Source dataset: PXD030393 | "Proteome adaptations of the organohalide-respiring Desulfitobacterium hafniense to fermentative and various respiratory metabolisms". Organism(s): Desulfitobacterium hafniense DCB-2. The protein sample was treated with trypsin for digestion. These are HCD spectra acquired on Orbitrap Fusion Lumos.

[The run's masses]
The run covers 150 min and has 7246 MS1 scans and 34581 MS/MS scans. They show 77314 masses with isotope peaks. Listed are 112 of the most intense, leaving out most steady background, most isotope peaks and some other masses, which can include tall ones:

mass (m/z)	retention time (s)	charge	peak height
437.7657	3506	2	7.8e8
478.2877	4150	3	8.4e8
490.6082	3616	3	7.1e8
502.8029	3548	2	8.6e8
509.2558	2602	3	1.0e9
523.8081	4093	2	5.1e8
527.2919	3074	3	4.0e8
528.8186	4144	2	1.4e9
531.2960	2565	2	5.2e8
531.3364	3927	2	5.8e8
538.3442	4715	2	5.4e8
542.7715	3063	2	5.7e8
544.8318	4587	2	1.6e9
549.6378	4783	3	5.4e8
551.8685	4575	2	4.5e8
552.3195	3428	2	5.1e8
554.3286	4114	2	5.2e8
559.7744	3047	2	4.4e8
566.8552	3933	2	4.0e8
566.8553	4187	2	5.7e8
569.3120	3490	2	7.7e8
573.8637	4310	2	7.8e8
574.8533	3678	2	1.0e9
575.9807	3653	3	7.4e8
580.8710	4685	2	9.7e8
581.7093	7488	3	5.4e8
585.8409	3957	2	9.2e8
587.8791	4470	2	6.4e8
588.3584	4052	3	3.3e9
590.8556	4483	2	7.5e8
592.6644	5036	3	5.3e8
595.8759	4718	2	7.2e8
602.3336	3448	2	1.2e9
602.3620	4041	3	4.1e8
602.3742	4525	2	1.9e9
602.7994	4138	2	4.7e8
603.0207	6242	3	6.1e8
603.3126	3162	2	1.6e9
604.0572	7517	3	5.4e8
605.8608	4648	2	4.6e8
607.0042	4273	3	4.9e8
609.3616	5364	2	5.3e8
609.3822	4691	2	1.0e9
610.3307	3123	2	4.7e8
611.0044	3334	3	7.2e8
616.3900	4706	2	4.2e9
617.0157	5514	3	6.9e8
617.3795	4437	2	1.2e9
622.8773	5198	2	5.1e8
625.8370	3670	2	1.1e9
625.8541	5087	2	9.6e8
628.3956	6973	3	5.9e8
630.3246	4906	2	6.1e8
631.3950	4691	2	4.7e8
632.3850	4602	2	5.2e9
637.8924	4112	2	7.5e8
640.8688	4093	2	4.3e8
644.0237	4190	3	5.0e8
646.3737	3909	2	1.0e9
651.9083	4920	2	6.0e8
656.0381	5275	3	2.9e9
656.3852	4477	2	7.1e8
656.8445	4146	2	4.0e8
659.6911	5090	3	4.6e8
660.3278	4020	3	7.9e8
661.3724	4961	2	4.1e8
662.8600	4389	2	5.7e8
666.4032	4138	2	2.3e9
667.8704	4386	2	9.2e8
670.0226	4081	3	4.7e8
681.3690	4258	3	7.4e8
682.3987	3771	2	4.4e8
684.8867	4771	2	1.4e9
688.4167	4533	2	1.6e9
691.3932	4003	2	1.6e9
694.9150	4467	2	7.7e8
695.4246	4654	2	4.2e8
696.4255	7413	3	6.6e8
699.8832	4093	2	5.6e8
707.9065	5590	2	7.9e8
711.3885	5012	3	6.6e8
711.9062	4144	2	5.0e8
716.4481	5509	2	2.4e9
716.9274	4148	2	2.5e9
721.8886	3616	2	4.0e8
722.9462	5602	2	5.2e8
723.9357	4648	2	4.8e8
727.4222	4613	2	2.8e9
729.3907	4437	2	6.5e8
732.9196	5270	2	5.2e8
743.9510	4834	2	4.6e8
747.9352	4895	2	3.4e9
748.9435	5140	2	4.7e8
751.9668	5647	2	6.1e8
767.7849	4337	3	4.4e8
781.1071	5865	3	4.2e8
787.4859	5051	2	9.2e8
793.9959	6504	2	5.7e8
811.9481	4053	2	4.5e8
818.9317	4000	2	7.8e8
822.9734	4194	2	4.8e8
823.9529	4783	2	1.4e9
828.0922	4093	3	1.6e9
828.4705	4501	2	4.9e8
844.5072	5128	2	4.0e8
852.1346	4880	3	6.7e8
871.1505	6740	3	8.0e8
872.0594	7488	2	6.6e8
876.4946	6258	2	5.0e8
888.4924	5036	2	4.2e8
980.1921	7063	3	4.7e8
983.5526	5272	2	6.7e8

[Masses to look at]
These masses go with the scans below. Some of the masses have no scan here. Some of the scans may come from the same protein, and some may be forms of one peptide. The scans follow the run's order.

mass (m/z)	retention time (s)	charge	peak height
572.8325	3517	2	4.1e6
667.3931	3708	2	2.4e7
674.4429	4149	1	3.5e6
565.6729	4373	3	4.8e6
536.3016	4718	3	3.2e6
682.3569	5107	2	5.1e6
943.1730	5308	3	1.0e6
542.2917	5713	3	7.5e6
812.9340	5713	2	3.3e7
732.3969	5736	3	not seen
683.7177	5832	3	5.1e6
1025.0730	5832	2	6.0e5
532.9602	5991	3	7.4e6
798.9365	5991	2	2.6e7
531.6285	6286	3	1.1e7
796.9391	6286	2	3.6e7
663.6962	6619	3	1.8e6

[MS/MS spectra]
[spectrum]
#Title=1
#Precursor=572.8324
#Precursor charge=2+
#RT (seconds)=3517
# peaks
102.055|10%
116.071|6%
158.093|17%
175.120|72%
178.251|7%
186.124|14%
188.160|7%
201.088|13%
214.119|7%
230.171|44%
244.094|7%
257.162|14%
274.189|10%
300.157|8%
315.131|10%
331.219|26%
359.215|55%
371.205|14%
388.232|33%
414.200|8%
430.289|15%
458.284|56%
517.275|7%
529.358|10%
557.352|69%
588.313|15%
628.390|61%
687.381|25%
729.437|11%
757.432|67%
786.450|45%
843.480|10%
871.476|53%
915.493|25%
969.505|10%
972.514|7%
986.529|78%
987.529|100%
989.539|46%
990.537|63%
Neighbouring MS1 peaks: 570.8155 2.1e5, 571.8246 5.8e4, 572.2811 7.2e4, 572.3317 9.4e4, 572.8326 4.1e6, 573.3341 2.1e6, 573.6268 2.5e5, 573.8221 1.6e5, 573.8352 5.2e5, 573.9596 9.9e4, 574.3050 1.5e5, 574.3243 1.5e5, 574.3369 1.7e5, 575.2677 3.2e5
Peak assignments:
y1 +R	175.120
y2 +V	274.189
y3 +N	388.232
y4 +E	517.275
y5 +A	588.313
y6 +V	687.381
y7 +V	786.450
b1 +(tmt)-E	359.215
b2 +V	458.284
b3 +V	557.352
b4 +A	628.390
b5 +E	757.432
b6 +N	871.476
y1-17	158.093
y2-17	257.162
y3-17	371.205
a1	331.219
a2	430.289
a3	529.358
a5	729.437
a6	843.480
int NV-28	186.124
int AE	201.088
int NV	214.119
int EN	244.094
int VAE	300.157
int AEN	315.131
int VAEN	414.200
E immonium	102.055
cleaved tag	230.171
Candidate sequences: {"(tmt)-EVVAENVR": 0.99}
Protein: Single-stranded DNA-binding protein (Dhaf_4935, B8G0J3)

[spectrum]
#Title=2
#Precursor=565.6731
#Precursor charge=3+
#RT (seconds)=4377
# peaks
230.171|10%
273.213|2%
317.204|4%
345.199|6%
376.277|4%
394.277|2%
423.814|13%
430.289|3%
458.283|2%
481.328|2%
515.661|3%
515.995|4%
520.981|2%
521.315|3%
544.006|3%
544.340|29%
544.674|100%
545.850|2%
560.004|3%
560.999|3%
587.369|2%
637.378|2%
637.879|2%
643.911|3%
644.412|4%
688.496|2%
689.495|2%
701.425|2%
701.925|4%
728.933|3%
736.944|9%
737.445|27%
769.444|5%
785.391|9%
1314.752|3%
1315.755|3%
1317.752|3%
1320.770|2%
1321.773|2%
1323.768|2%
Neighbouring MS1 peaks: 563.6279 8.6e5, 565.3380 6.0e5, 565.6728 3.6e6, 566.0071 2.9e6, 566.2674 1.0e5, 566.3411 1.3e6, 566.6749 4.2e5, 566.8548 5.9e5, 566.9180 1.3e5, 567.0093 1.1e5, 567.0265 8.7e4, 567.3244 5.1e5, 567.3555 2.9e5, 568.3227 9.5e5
Peak assignments:
y1 +K(tmt)	376.277
y3^2+ +LK(tmt)	423.814
y4^2+ +D	481.328
y5^2+ +E	545.850
b1 +(tmt)-D	345.199
b2 +L	458.283
b5-64	785.391
a1	317.204
a2	430.289
p-64^3+	544.340
cleaved tag	230.171
Candidate sequences: {"(tmt)-DLM(ox)EDLK(tmt)K(tmt)": 0.90}
Protein: UvrABC system protein C (uvrC, Q24WC0)

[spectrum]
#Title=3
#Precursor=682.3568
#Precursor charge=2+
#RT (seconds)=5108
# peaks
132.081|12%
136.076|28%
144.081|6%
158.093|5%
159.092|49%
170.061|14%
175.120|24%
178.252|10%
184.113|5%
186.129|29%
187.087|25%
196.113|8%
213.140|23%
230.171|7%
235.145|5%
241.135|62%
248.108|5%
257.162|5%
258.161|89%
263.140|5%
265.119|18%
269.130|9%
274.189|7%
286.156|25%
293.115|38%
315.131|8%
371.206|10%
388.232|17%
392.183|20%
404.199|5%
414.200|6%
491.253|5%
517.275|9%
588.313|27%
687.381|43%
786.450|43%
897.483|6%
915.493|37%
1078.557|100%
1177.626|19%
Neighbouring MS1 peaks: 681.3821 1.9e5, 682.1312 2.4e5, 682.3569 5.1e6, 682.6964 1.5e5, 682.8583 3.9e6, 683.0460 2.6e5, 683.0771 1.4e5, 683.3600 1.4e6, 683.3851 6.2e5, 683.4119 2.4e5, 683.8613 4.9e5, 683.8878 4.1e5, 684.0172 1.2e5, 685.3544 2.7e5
Against scan 1, the neutral mass is about 219.05 Da heavier. The peaks in common include that scan's y1, y2, y3, y4, y5, y6 and y7.
Peak assignments:
y1 +R	175.120
y2 +V	274.189
y3 +N	388.232
y4 +E	517.275
y5 +A	588.313
y6 +V	687.381
y7 +V	786.450
y8 +E	915.493
y9 +Y	1078.557
y10 +V	1177.626
b2 +WV	286.156
y1-17	158.093
y2-17	257.162
y3-17	371.206
y8-18	897.483
a2	258.161
int VY-28	235.145
int VY	263.140
int YE-28	265.119
int YE	293.115
int AEN	315.131
int VYE	392.183
int VAEN	414.200
int VYEV	491.253
Y immonium	136.076
W immonium	159.092
Candidate sequences: {"WVYEVVAENVR": 0.99}
Protein: Single-stranded DNA-binding protein (Dhaf_4935, B8G0J3)

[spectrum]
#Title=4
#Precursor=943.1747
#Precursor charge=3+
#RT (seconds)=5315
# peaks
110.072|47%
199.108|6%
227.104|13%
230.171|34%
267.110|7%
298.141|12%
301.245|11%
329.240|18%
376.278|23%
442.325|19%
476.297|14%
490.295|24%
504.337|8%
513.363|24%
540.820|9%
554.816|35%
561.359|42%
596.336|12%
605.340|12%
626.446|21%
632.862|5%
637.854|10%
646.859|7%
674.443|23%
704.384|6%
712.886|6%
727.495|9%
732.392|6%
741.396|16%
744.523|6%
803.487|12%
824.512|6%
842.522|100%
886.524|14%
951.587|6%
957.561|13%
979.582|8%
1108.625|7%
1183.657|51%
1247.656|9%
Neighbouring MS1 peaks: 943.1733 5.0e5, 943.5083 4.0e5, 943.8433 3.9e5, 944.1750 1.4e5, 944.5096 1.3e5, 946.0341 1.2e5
Peak assignments:
y1 +K(tmt)	376.278
y2 +Q	504.337
y3 +G	561.359
y4 +L	674.443
y5 +E	803.487
y9	1247.656
b1 +(tmt)-V	329.240
b2 +L	442.325
b3 +A	513.363
b4 +L	626.446
b5 +T	727.495
b6 +D	842.522
b7 +H	979.582
b7^2+	490.295
b8 +E	1108.625
b8^2+	554.816
b9^2+ +T	605.340
b11^2+ +TN	712.886
b12^2+ +G	741.396
y6-64	886.524
y7-64	957.561
y9-64	1183.657
b6-18	824.512
b9-18^2+	596.336
b10-18^2+	646.859
b12-18^2+	732.392
a1	301.245
a7	951.587
int PE-28	199.108
int PE	227.104
int HE	267.110
int PEA	298.141
H immonium	110.072
cleaved tag	230.171
Candidate sequences: {"(tmt)-VLALTDHETTNGVPEAM(ox)ELGQK(tmt)": 0.99}
Protein: PHP domain protein (Dhaf_2957, B8FYQ7)

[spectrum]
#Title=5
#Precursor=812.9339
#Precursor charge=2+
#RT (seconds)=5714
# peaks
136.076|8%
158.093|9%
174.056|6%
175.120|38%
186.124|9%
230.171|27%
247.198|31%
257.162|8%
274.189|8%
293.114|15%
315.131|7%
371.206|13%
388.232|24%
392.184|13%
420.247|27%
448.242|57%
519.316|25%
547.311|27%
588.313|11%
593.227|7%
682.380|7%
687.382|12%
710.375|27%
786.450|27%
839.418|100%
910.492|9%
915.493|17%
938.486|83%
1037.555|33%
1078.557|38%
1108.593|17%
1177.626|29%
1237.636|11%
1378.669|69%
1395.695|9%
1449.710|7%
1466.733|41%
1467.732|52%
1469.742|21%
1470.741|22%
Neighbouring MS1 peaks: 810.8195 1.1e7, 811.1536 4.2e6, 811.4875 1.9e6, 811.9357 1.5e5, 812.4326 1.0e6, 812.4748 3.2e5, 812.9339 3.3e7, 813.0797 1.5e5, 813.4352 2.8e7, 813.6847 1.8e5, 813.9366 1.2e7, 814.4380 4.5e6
Compared with scan 3, the neutral mass is about 261.15 Da heavier. Shared peaks include that scan's y2, y3, y5, y6, y7, y8, y9 and y10. Shifted by that mass: that scan's b2 to 547.311.
Peak assignments:
y1 +R	175.120
y2 +V	274.189
y3 +N	388.232
y5 +AE	588.313
y6 +V	687.382
y7 +V	786.450
y8 +E	915.493
y9 +Y	1078.557
y10 +V	1177.626
b1 +(tmt)-W(diox)	448.242
b2 +V	547.311
b3 +Y	710.375
b4 +E	839.418
b5 +V	938.486
b6 +V	1037.555
b7 +A	1108.593
b8 +E	1237.636
y1-17	158.093
y2-17	257.162
y3-17	371.206
a1	420.247
a2	519.316
a3	682.380
a5	910.492
int YE	293.114
int AEN	315.131
int VYE	392.184
Y immonium	136.076
cleaved tag	230.171
Candidate sequences: {"(tmt)-W(diox)VYEVVAENVR": 0.90}
Protein: Single-stranded DNA-binding protein (Dhaf_4935, B8G0J3)

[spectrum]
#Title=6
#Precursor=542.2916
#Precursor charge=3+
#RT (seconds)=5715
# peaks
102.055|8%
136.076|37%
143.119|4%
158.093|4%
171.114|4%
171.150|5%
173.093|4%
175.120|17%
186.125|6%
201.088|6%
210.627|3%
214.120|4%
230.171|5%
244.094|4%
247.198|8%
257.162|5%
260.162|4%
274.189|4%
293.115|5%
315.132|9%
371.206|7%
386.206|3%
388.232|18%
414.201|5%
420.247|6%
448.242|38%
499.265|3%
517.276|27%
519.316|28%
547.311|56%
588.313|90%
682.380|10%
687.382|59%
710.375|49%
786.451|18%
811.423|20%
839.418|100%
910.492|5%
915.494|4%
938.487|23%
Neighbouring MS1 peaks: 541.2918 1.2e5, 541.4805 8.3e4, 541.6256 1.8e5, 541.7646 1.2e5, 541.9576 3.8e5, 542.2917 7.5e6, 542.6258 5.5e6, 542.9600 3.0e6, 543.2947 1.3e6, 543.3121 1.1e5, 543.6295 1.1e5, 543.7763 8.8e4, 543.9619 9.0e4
The same neutral mass as scan 5, in a different charge state and at about the same time. Shared peaks include scan 5's b5, y1, y2, y3, y5, y6, y7 and y8.
Peak assignments:
y1 +R	175.120
y2 +V	274.189
y3 +N	388.232
y4 +E	517.276
y5 +A	588.313
y6 +V	687.382
y7 +V	786.451
y8 +E	915.494
b1 +(tmt)-W(diox)	448.242
b2 +V	547.311
b3 +Y	710.375
b4 +E	839.418
b5 +V	938.487
y1-17	158.093
y2-17	257.162
y3-17	371.206
y4-18	499.265
a1	420.247
a2	519.316
a3	682.380
a4	811.423
a5	910.492
int VA-28	143.119
int VA	171.114
int AE-28	173.093
int NV-28	186.125
int AE	201.088
int NV	214.120
int EN	244.094
int YE	293.115
int AEN	315.132
int VAEN	414.201
E immonium	102.055
Y immonium	136.076
cleaved tag	230.171
Candidate sequences: {"(tmt)-W(diox)VYEVVAENVR": 0.90}
Protein: Single-stranded DNA-binding protein (Dhaf_4935, B8G0J3)

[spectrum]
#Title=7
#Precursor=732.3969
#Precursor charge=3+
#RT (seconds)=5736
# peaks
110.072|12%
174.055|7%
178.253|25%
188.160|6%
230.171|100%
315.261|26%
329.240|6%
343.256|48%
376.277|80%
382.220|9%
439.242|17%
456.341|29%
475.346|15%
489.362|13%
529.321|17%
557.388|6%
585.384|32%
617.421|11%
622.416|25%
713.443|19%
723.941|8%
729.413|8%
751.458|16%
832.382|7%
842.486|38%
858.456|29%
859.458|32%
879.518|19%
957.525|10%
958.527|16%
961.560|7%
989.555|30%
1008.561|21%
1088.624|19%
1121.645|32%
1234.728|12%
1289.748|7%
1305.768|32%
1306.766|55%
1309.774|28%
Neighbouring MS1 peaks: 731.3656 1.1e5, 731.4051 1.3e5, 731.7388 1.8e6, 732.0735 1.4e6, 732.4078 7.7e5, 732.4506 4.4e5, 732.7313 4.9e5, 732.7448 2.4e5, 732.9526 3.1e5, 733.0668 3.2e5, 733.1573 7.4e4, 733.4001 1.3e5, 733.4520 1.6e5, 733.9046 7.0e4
Peak assignments:
y7	832.382
b3 +(tmt)-DLA	529.321
b5^2+ +PH	382.220
b6^2+ +N	439.242
b6-18	859.458
H immonium	110.072
cleaved tag	230.171
Candidate sequences: {"(tmt)-DLAPHNILLFPQSDETR": 0.90}
Protein: Serine/threonine protein kinase (Dhaf_2036, B8FRF8)

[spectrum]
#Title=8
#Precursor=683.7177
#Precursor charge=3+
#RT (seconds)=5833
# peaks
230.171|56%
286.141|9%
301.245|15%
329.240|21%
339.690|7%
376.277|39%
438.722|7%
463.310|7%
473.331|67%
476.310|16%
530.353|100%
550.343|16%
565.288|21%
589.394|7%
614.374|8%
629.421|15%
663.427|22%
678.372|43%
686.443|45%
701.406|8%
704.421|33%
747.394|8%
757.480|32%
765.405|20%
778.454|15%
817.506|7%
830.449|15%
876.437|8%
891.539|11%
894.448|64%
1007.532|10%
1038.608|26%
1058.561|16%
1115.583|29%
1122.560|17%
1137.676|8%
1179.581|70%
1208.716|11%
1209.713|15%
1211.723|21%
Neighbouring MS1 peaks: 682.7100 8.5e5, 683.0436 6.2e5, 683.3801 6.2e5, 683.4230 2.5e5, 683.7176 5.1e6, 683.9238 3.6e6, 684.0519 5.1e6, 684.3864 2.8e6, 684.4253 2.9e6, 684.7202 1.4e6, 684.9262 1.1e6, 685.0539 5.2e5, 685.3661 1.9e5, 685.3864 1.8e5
Peak assignments:
y1 +K(tmt)	376.277
y2 +P	473.331
y3 +G	530.353
y4 +V	629.421
y5 +G	686.443
y6 +A	757.480
b3 +(tmt)-SM(ox)T	565.288
b4 +L	678.372
b5 +S	765.405
b6 +E	894.448
b7 +L	1007.532
b8 +D	1122.560
b9 +G	1179.581
b4-64	614.374
b5-64	701.406
b5-18	747.394
b6-64	830.449
b6-18	876.437
b8-64	1058.561
b9-64	1115.583
int LDG	286.141
cleaved tag	230.171
Candidate sequences: {"(tmt)-SM(ox)TLSELDGIAGVGPK(tmt)": 0.99}
Protein: UvrABC system protein C (uvrC, Q24WC0)

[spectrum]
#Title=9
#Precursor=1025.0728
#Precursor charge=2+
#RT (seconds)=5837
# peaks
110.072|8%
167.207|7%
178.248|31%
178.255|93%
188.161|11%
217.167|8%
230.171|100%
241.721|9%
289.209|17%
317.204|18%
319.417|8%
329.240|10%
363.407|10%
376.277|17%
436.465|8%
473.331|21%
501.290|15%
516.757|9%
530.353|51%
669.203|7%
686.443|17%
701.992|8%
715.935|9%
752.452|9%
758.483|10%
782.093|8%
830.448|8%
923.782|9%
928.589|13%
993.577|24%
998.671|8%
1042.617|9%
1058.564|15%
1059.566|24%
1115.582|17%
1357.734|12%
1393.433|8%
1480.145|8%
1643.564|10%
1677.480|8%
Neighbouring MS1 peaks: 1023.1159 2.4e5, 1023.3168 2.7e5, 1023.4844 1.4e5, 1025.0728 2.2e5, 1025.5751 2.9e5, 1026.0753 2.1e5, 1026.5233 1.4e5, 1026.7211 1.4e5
Same neutral mass as scan 8, in a different charge state and at about the same time. Recurring here: scan 8's y1, y2, y3 and y5.
Peak assignments:
y1 +K(tmt)	376.277
y2 +P	473.331
y3 +G	530.353
y5 +GV	686.443
y9	1042.617
b1 +(tmt)-S	317.204
b3-64	501.290
b6-64	830.448
b8-64	1058.564
b9-64	1115.582
a1	289.209
cleaved tag	230.171
Candidate sequences: {"(tmt)-SM(ox)TLSELDGIAGVGPK(tmt)": 0.90}
Protein: UvrABC system protein C (uvrC, Q24WC0)

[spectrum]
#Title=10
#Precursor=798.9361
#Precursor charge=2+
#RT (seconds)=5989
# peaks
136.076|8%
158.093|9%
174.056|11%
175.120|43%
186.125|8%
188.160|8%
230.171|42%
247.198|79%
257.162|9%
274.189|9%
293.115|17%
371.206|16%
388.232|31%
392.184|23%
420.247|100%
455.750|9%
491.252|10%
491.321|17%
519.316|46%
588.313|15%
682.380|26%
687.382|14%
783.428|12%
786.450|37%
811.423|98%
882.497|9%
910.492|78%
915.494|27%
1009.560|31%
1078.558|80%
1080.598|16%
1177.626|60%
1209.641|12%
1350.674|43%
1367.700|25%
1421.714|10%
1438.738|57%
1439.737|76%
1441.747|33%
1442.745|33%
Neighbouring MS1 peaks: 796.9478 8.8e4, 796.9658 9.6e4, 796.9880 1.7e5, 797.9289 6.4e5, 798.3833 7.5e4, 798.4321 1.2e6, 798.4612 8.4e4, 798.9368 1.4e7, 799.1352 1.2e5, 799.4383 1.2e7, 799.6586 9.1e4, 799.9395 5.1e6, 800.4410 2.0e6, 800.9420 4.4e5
Compared with scan 3, this peptide measures about 233.16 Da heavier. Shared peaks include scan 3's y2, y3, y5, y6, y7, y8, y9 and y10. Moved by the same mass: scan 3's b2 to 519.316.
Peak assignments:
y1 +R	175.120
y2 +V	274.189
y3 +N	388.232
y5 +AE	588.313
y6 +V	687.382
y7 +V	786.450
y8 +E	915.494
y9 +Y	1078.558
y10 +V	1177.626
b1 +(tmt)-W(kyn)	420.247
b2 +V	519.316
b3 +Y	682.380
b4 +E	811.423
b5 +V	910.492
b6 +V	1009.560
b7 +A	1080.598
b8 +E	1209.641
y1-17	158.093
y2-17	257.162
y3-17	371.206
a2	491.321
a4	783.428
a5	882.497
int YE	293.115
int VYE	392.184
int VYEV	491.252
Y immonium	136.076
cleaved tag	230.171
Candidate sequences: {"(tmt)-W(kyn)VYEVVAENVR": 0.90}
Protein: Single-stranded DNA-binding protein (Dhaf_4935, B8G0J3)

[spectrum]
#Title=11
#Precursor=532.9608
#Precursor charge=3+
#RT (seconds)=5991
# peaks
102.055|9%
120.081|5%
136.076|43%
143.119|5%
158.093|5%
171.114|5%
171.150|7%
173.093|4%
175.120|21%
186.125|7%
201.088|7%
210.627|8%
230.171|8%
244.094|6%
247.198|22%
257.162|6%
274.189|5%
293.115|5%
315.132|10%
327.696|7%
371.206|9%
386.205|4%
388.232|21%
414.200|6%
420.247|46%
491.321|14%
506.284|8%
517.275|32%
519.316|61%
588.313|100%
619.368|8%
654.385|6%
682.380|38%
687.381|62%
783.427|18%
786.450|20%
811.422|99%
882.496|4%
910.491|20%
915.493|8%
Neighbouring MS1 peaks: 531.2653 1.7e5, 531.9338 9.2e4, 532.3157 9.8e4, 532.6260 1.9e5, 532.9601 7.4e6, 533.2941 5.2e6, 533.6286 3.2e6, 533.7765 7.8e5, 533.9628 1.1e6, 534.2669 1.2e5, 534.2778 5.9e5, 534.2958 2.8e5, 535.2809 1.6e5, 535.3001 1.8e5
Same neutral mass as scan 10, in a different charge state and at about the same time. Shared peaks include scan 10's b5, y1, y2, y3, y5, y6, y7 and y8.
Peak assignments:
y1 +R	175.120
y2 +V	274.189
y3 +N	388.232
y4 +E	517.275
y5 +A	588.313
y6 +V	687.381
y7 +V	786.450
y8 +E	915.493
b1 +(tmt)-W(kyn)	420.247
b2 +V	519.316
b3 +Y	682.380
b4 +E	811.422
b5 +V	910.491
y1-17	158.093
y2-17	257.162
y3-17	371.206
a2	491.321
a3	654.385
a4	783.427
a5	882.496
int VA-28	143.119
int VA	171.114
int AE-28	173.093
int AE	201.088
int EN	244.094
int YE	293.115
int AEN	315.132
int VAEN	414.200
E immonium	102.055
Y immonium	136.076
cleaved tag	230.171
Candidate sequences: {"(tmt)-W(kyn)VYEVVAENVR": 0.90}
Protein: Single-stranded DNA-binding protein (Dhaf_4935, B8G0J3)

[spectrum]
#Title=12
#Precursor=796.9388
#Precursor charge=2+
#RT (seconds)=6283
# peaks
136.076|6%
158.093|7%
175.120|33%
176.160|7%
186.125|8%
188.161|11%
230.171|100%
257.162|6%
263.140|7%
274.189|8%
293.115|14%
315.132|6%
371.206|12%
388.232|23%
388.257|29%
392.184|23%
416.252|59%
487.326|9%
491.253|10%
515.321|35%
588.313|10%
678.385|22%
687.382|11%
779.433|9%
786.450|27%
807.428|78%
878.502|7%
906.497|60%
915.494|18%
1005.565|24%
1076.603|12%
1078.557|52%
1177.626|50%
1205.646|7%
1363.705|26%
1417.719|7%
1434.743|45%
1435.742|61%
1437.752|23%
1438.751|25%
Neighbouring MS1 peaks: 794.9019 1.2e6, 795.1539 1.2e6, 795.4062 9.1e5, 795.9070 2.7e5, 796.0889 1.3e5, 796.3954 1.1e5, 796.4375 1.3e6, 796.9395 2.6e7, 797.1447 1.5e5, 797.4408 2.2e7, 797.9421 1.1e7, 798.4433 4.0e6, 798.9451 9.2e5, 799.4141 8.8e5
Relative to scan 3, the neutral mass is about 229.16 Da heavier. Recurring here: that scan's y2, y3, y5, y6, y7, y8, y9 and y10. Moved by the same mass: scan 3's b2 to 515.321.
Peak assignments:
y1 +R	175.120
y2 +V	274.189
y3 +N	388.232
y5 +AE	588.313
y6 +V	687.382
y7 +V	786.450
y8 +E	915.494
y9 +Y	1078.557
y10 +V	1177.626
b1 +(tmt)-W	416.252
b2 +V	515.321
b3 +Y	678.385
b4 +E	807.428
b5 +V	906.497
b6 +V	1005.565
b7 +A	1076.603
b8 +E	1205.646
y1-17	158.093
y2-17	257.162
y3-17	371.206
a1	388.257
a2	487.326
a4	779.433
a5	878.502
int VY	263.140
int YE	293.115
int AEN	315.132
int VYE	392.184
int VYEV	491.253
Y immonium	136.076
cleaved tag	230.171
Candidate sequences: {"(tmt)-WVYEVVAENVR": 0.99}
Protein: Single-stranded DNA-binding protein (Dhaf_4935, B8G0J3)

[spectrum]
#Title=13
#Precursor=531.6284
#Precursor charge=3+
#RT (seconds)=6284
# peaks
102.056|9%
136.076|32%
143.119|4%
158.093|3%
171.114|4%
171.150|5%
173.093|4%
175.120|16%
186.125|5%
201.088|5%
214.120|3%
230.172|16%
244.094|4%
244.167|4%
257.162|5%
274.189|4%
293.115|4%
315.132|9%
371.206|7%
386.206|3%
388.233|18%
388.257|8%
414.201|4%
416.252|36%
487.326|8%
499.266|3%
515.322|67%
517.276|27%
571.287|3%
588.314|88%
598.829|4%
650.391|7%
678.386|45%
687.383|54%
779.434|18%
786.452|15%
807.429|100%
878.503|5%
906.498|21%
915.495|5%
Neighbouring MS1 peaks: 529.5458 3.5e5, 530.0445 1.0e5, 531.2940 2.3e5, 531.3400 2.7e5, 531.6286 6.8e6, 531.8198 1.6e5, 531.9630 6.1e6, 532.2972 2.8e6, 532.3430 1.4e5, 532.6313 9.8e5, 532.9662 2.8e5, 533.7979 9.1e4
The same neutral mass as scan 12, at another charge and at about the same time. The peaks in common include that scan's b5, y1, y2, y3, y5, y6, y7 and y8.
Peak assignments:
y1 +R	175.120
y2 +V	274.189
y3 +N	388.233
y4 +E	517.276
y5 +A	588.314
y6 +V	687.383
y7 +V	786.452
y8 +E	915.495
b1 +(tmt)-W	416.252
b2 +V	515.322
b3 +Y	678.386
b4 +E	807.429
b5 +V	906.498
y1-17	158.093
y2-17	257.162
y3-17	371.206
y4-18	499.266
y5-17	571.287
a1	388.257
a2	487.326
a3	650.391
a4	779.434
a5	878.503
int VA-28	143.119
int VA	171.114
int AE-28	173.093
int NV-28	186.125
int AE	201.088
int NV	214.120
int EN	244.094
int YE	293.115
int AEN	315.132
int VAEN	414.201
E immonium	102.056
Y immonium	136.076
cleaved tag	230.172
Candidate sequences: {"(tmt)-WVYEVVAENVR": 0.99}
Protein: Single-stranded DNA-binding protein (Dhaf_4935, B8G0J3)

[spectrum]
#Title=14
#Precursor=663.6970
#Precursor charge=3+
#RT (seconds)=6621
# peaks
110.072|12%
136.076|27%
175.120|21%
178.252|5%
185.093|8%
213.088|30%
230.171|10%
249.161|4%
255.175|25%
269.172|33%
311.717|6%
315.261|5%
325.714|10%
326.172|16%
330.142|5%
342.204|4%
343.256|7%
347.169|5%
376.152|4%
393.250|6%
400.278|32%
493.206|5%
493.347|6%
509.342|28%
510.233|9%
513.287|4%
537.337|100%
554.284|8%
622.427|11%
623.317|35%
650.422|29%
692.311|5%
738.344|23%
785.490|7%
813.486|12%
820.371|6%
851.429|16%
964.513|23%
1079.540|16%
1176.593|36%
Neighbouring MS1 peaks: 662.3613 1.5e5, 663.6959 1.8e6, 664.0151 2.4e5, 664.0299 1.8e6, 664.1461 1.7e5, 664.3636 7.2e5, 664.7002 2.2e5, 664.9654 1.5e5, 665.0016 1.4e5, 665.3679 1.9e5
Peak assignments:
y1 +R	175.120
y3 +GD	347.169
y4 +Y	510.233
y5 +L	623.317
y6 +D	738.344
y7 +L	851.429
y8 +L	964.513
y9 +D	1079.540
y10 +P	1176.593
b1 +(tmt)-L	343.256
b2 +G	400.278
b3 +H	537.337
b3^2+	269.172
b4 +L	650.422
b4^2+	325.714
b5 +Y	813.486
b7^2+ +PD	513.287
y3-17	330.142
y4-17	493.206
a1	315.261
a3	509.342
a4	622.427
a5	785.490
int PD-28	185.093
int PD	213.088
int PDL	326.172
int DLL	342.204
int YPD	376.152
int PDLLD	554.284
H immonium	110.072
Y immonium	136.076
cleaved tag	230.171
Candidate sequences: {"(tmt)-LGHLYPDLLDLYGDR": 0.99}
Protein: Lipid II isoglutaminyl synthase (glutamine-hydrolyzing) subunit GatD (gatD, B8G284)

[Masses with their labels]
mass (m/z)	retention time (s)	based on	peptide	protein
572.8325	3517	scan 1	(tmt)-EVVAENVR	Single-stranded DNA-binding protein (B8G0J3)
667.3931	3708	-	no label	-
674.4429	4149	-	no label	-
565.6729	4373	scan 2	(tmt)-DLM(ox)EDLK(tmt)K(tmt)	uvrC
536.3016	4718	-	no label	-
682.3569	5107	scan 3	WVYEVVAENVR	Single-stranded DNA-binding protein (B8G0J3)
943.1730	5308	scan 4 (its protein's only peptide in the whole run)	(tmt)-VLALTDHETTNGVPEAM(ox)ELGQK(tmt)	PHP domain protein (B8FYQ7) (rests on one peptide)
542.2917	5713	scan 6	(tmt)-W(diox)VYEVVAENVR	Single-stranded DNA-binding protein (B8G0J3)
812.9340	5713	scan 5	(tmt)-W(diox)VYEVVAENVR	Single-stranded DNA-binding protein (B8G0J3)
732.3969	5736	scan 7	(tmt)-DLAPHNILLFPQSDETR	Serine/threonine protein kinase (B8FRF8)
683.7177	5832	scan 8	(tmt)-SM(ox)TLSELDGIAGVGPK(tmt)	uvrC
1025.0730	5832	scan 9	(tmt)-SM(ox)TLSELDGIAGVGPK(tmt)	uvrC
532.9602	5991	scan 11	(tmt)-W(kyn)VYEVVAENVR	Single-stranded DNA-binding protein (B8G0J3)
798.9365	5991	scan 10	(tmt)-W(kyn)VYEVVAENVR	Single-stranded DNA-binding protein (B8G0J3)
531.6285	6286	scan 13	(tmt)-WVYEVVAENVR	Single-stranded DNA-binding protein (B8G0J3)
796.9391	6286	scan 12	(tmt)-WVYEVVAENVR	Single-stranded DNA-binding protein (B8G0J3)
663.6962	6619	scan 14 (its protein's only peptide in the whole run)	(tmt)-LGHLYPDLLDLYGDR	gatD (rests on one peptide)

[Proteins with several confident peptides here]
- Scans 1, 3, 5, 6, 10, 11, 12 and 13: 2 peptides of Single-stranded DNA-binding protein (Dhaf_4935, B8G0J3). These scans cover residues 91-101 of its 137 residues.
- Scans 2, 8 and 9: 2 peptides of UvrABC system protein C (uvrC, Q24WC0). These scans cover residues 238-245 and 542-557 of its 607 residues.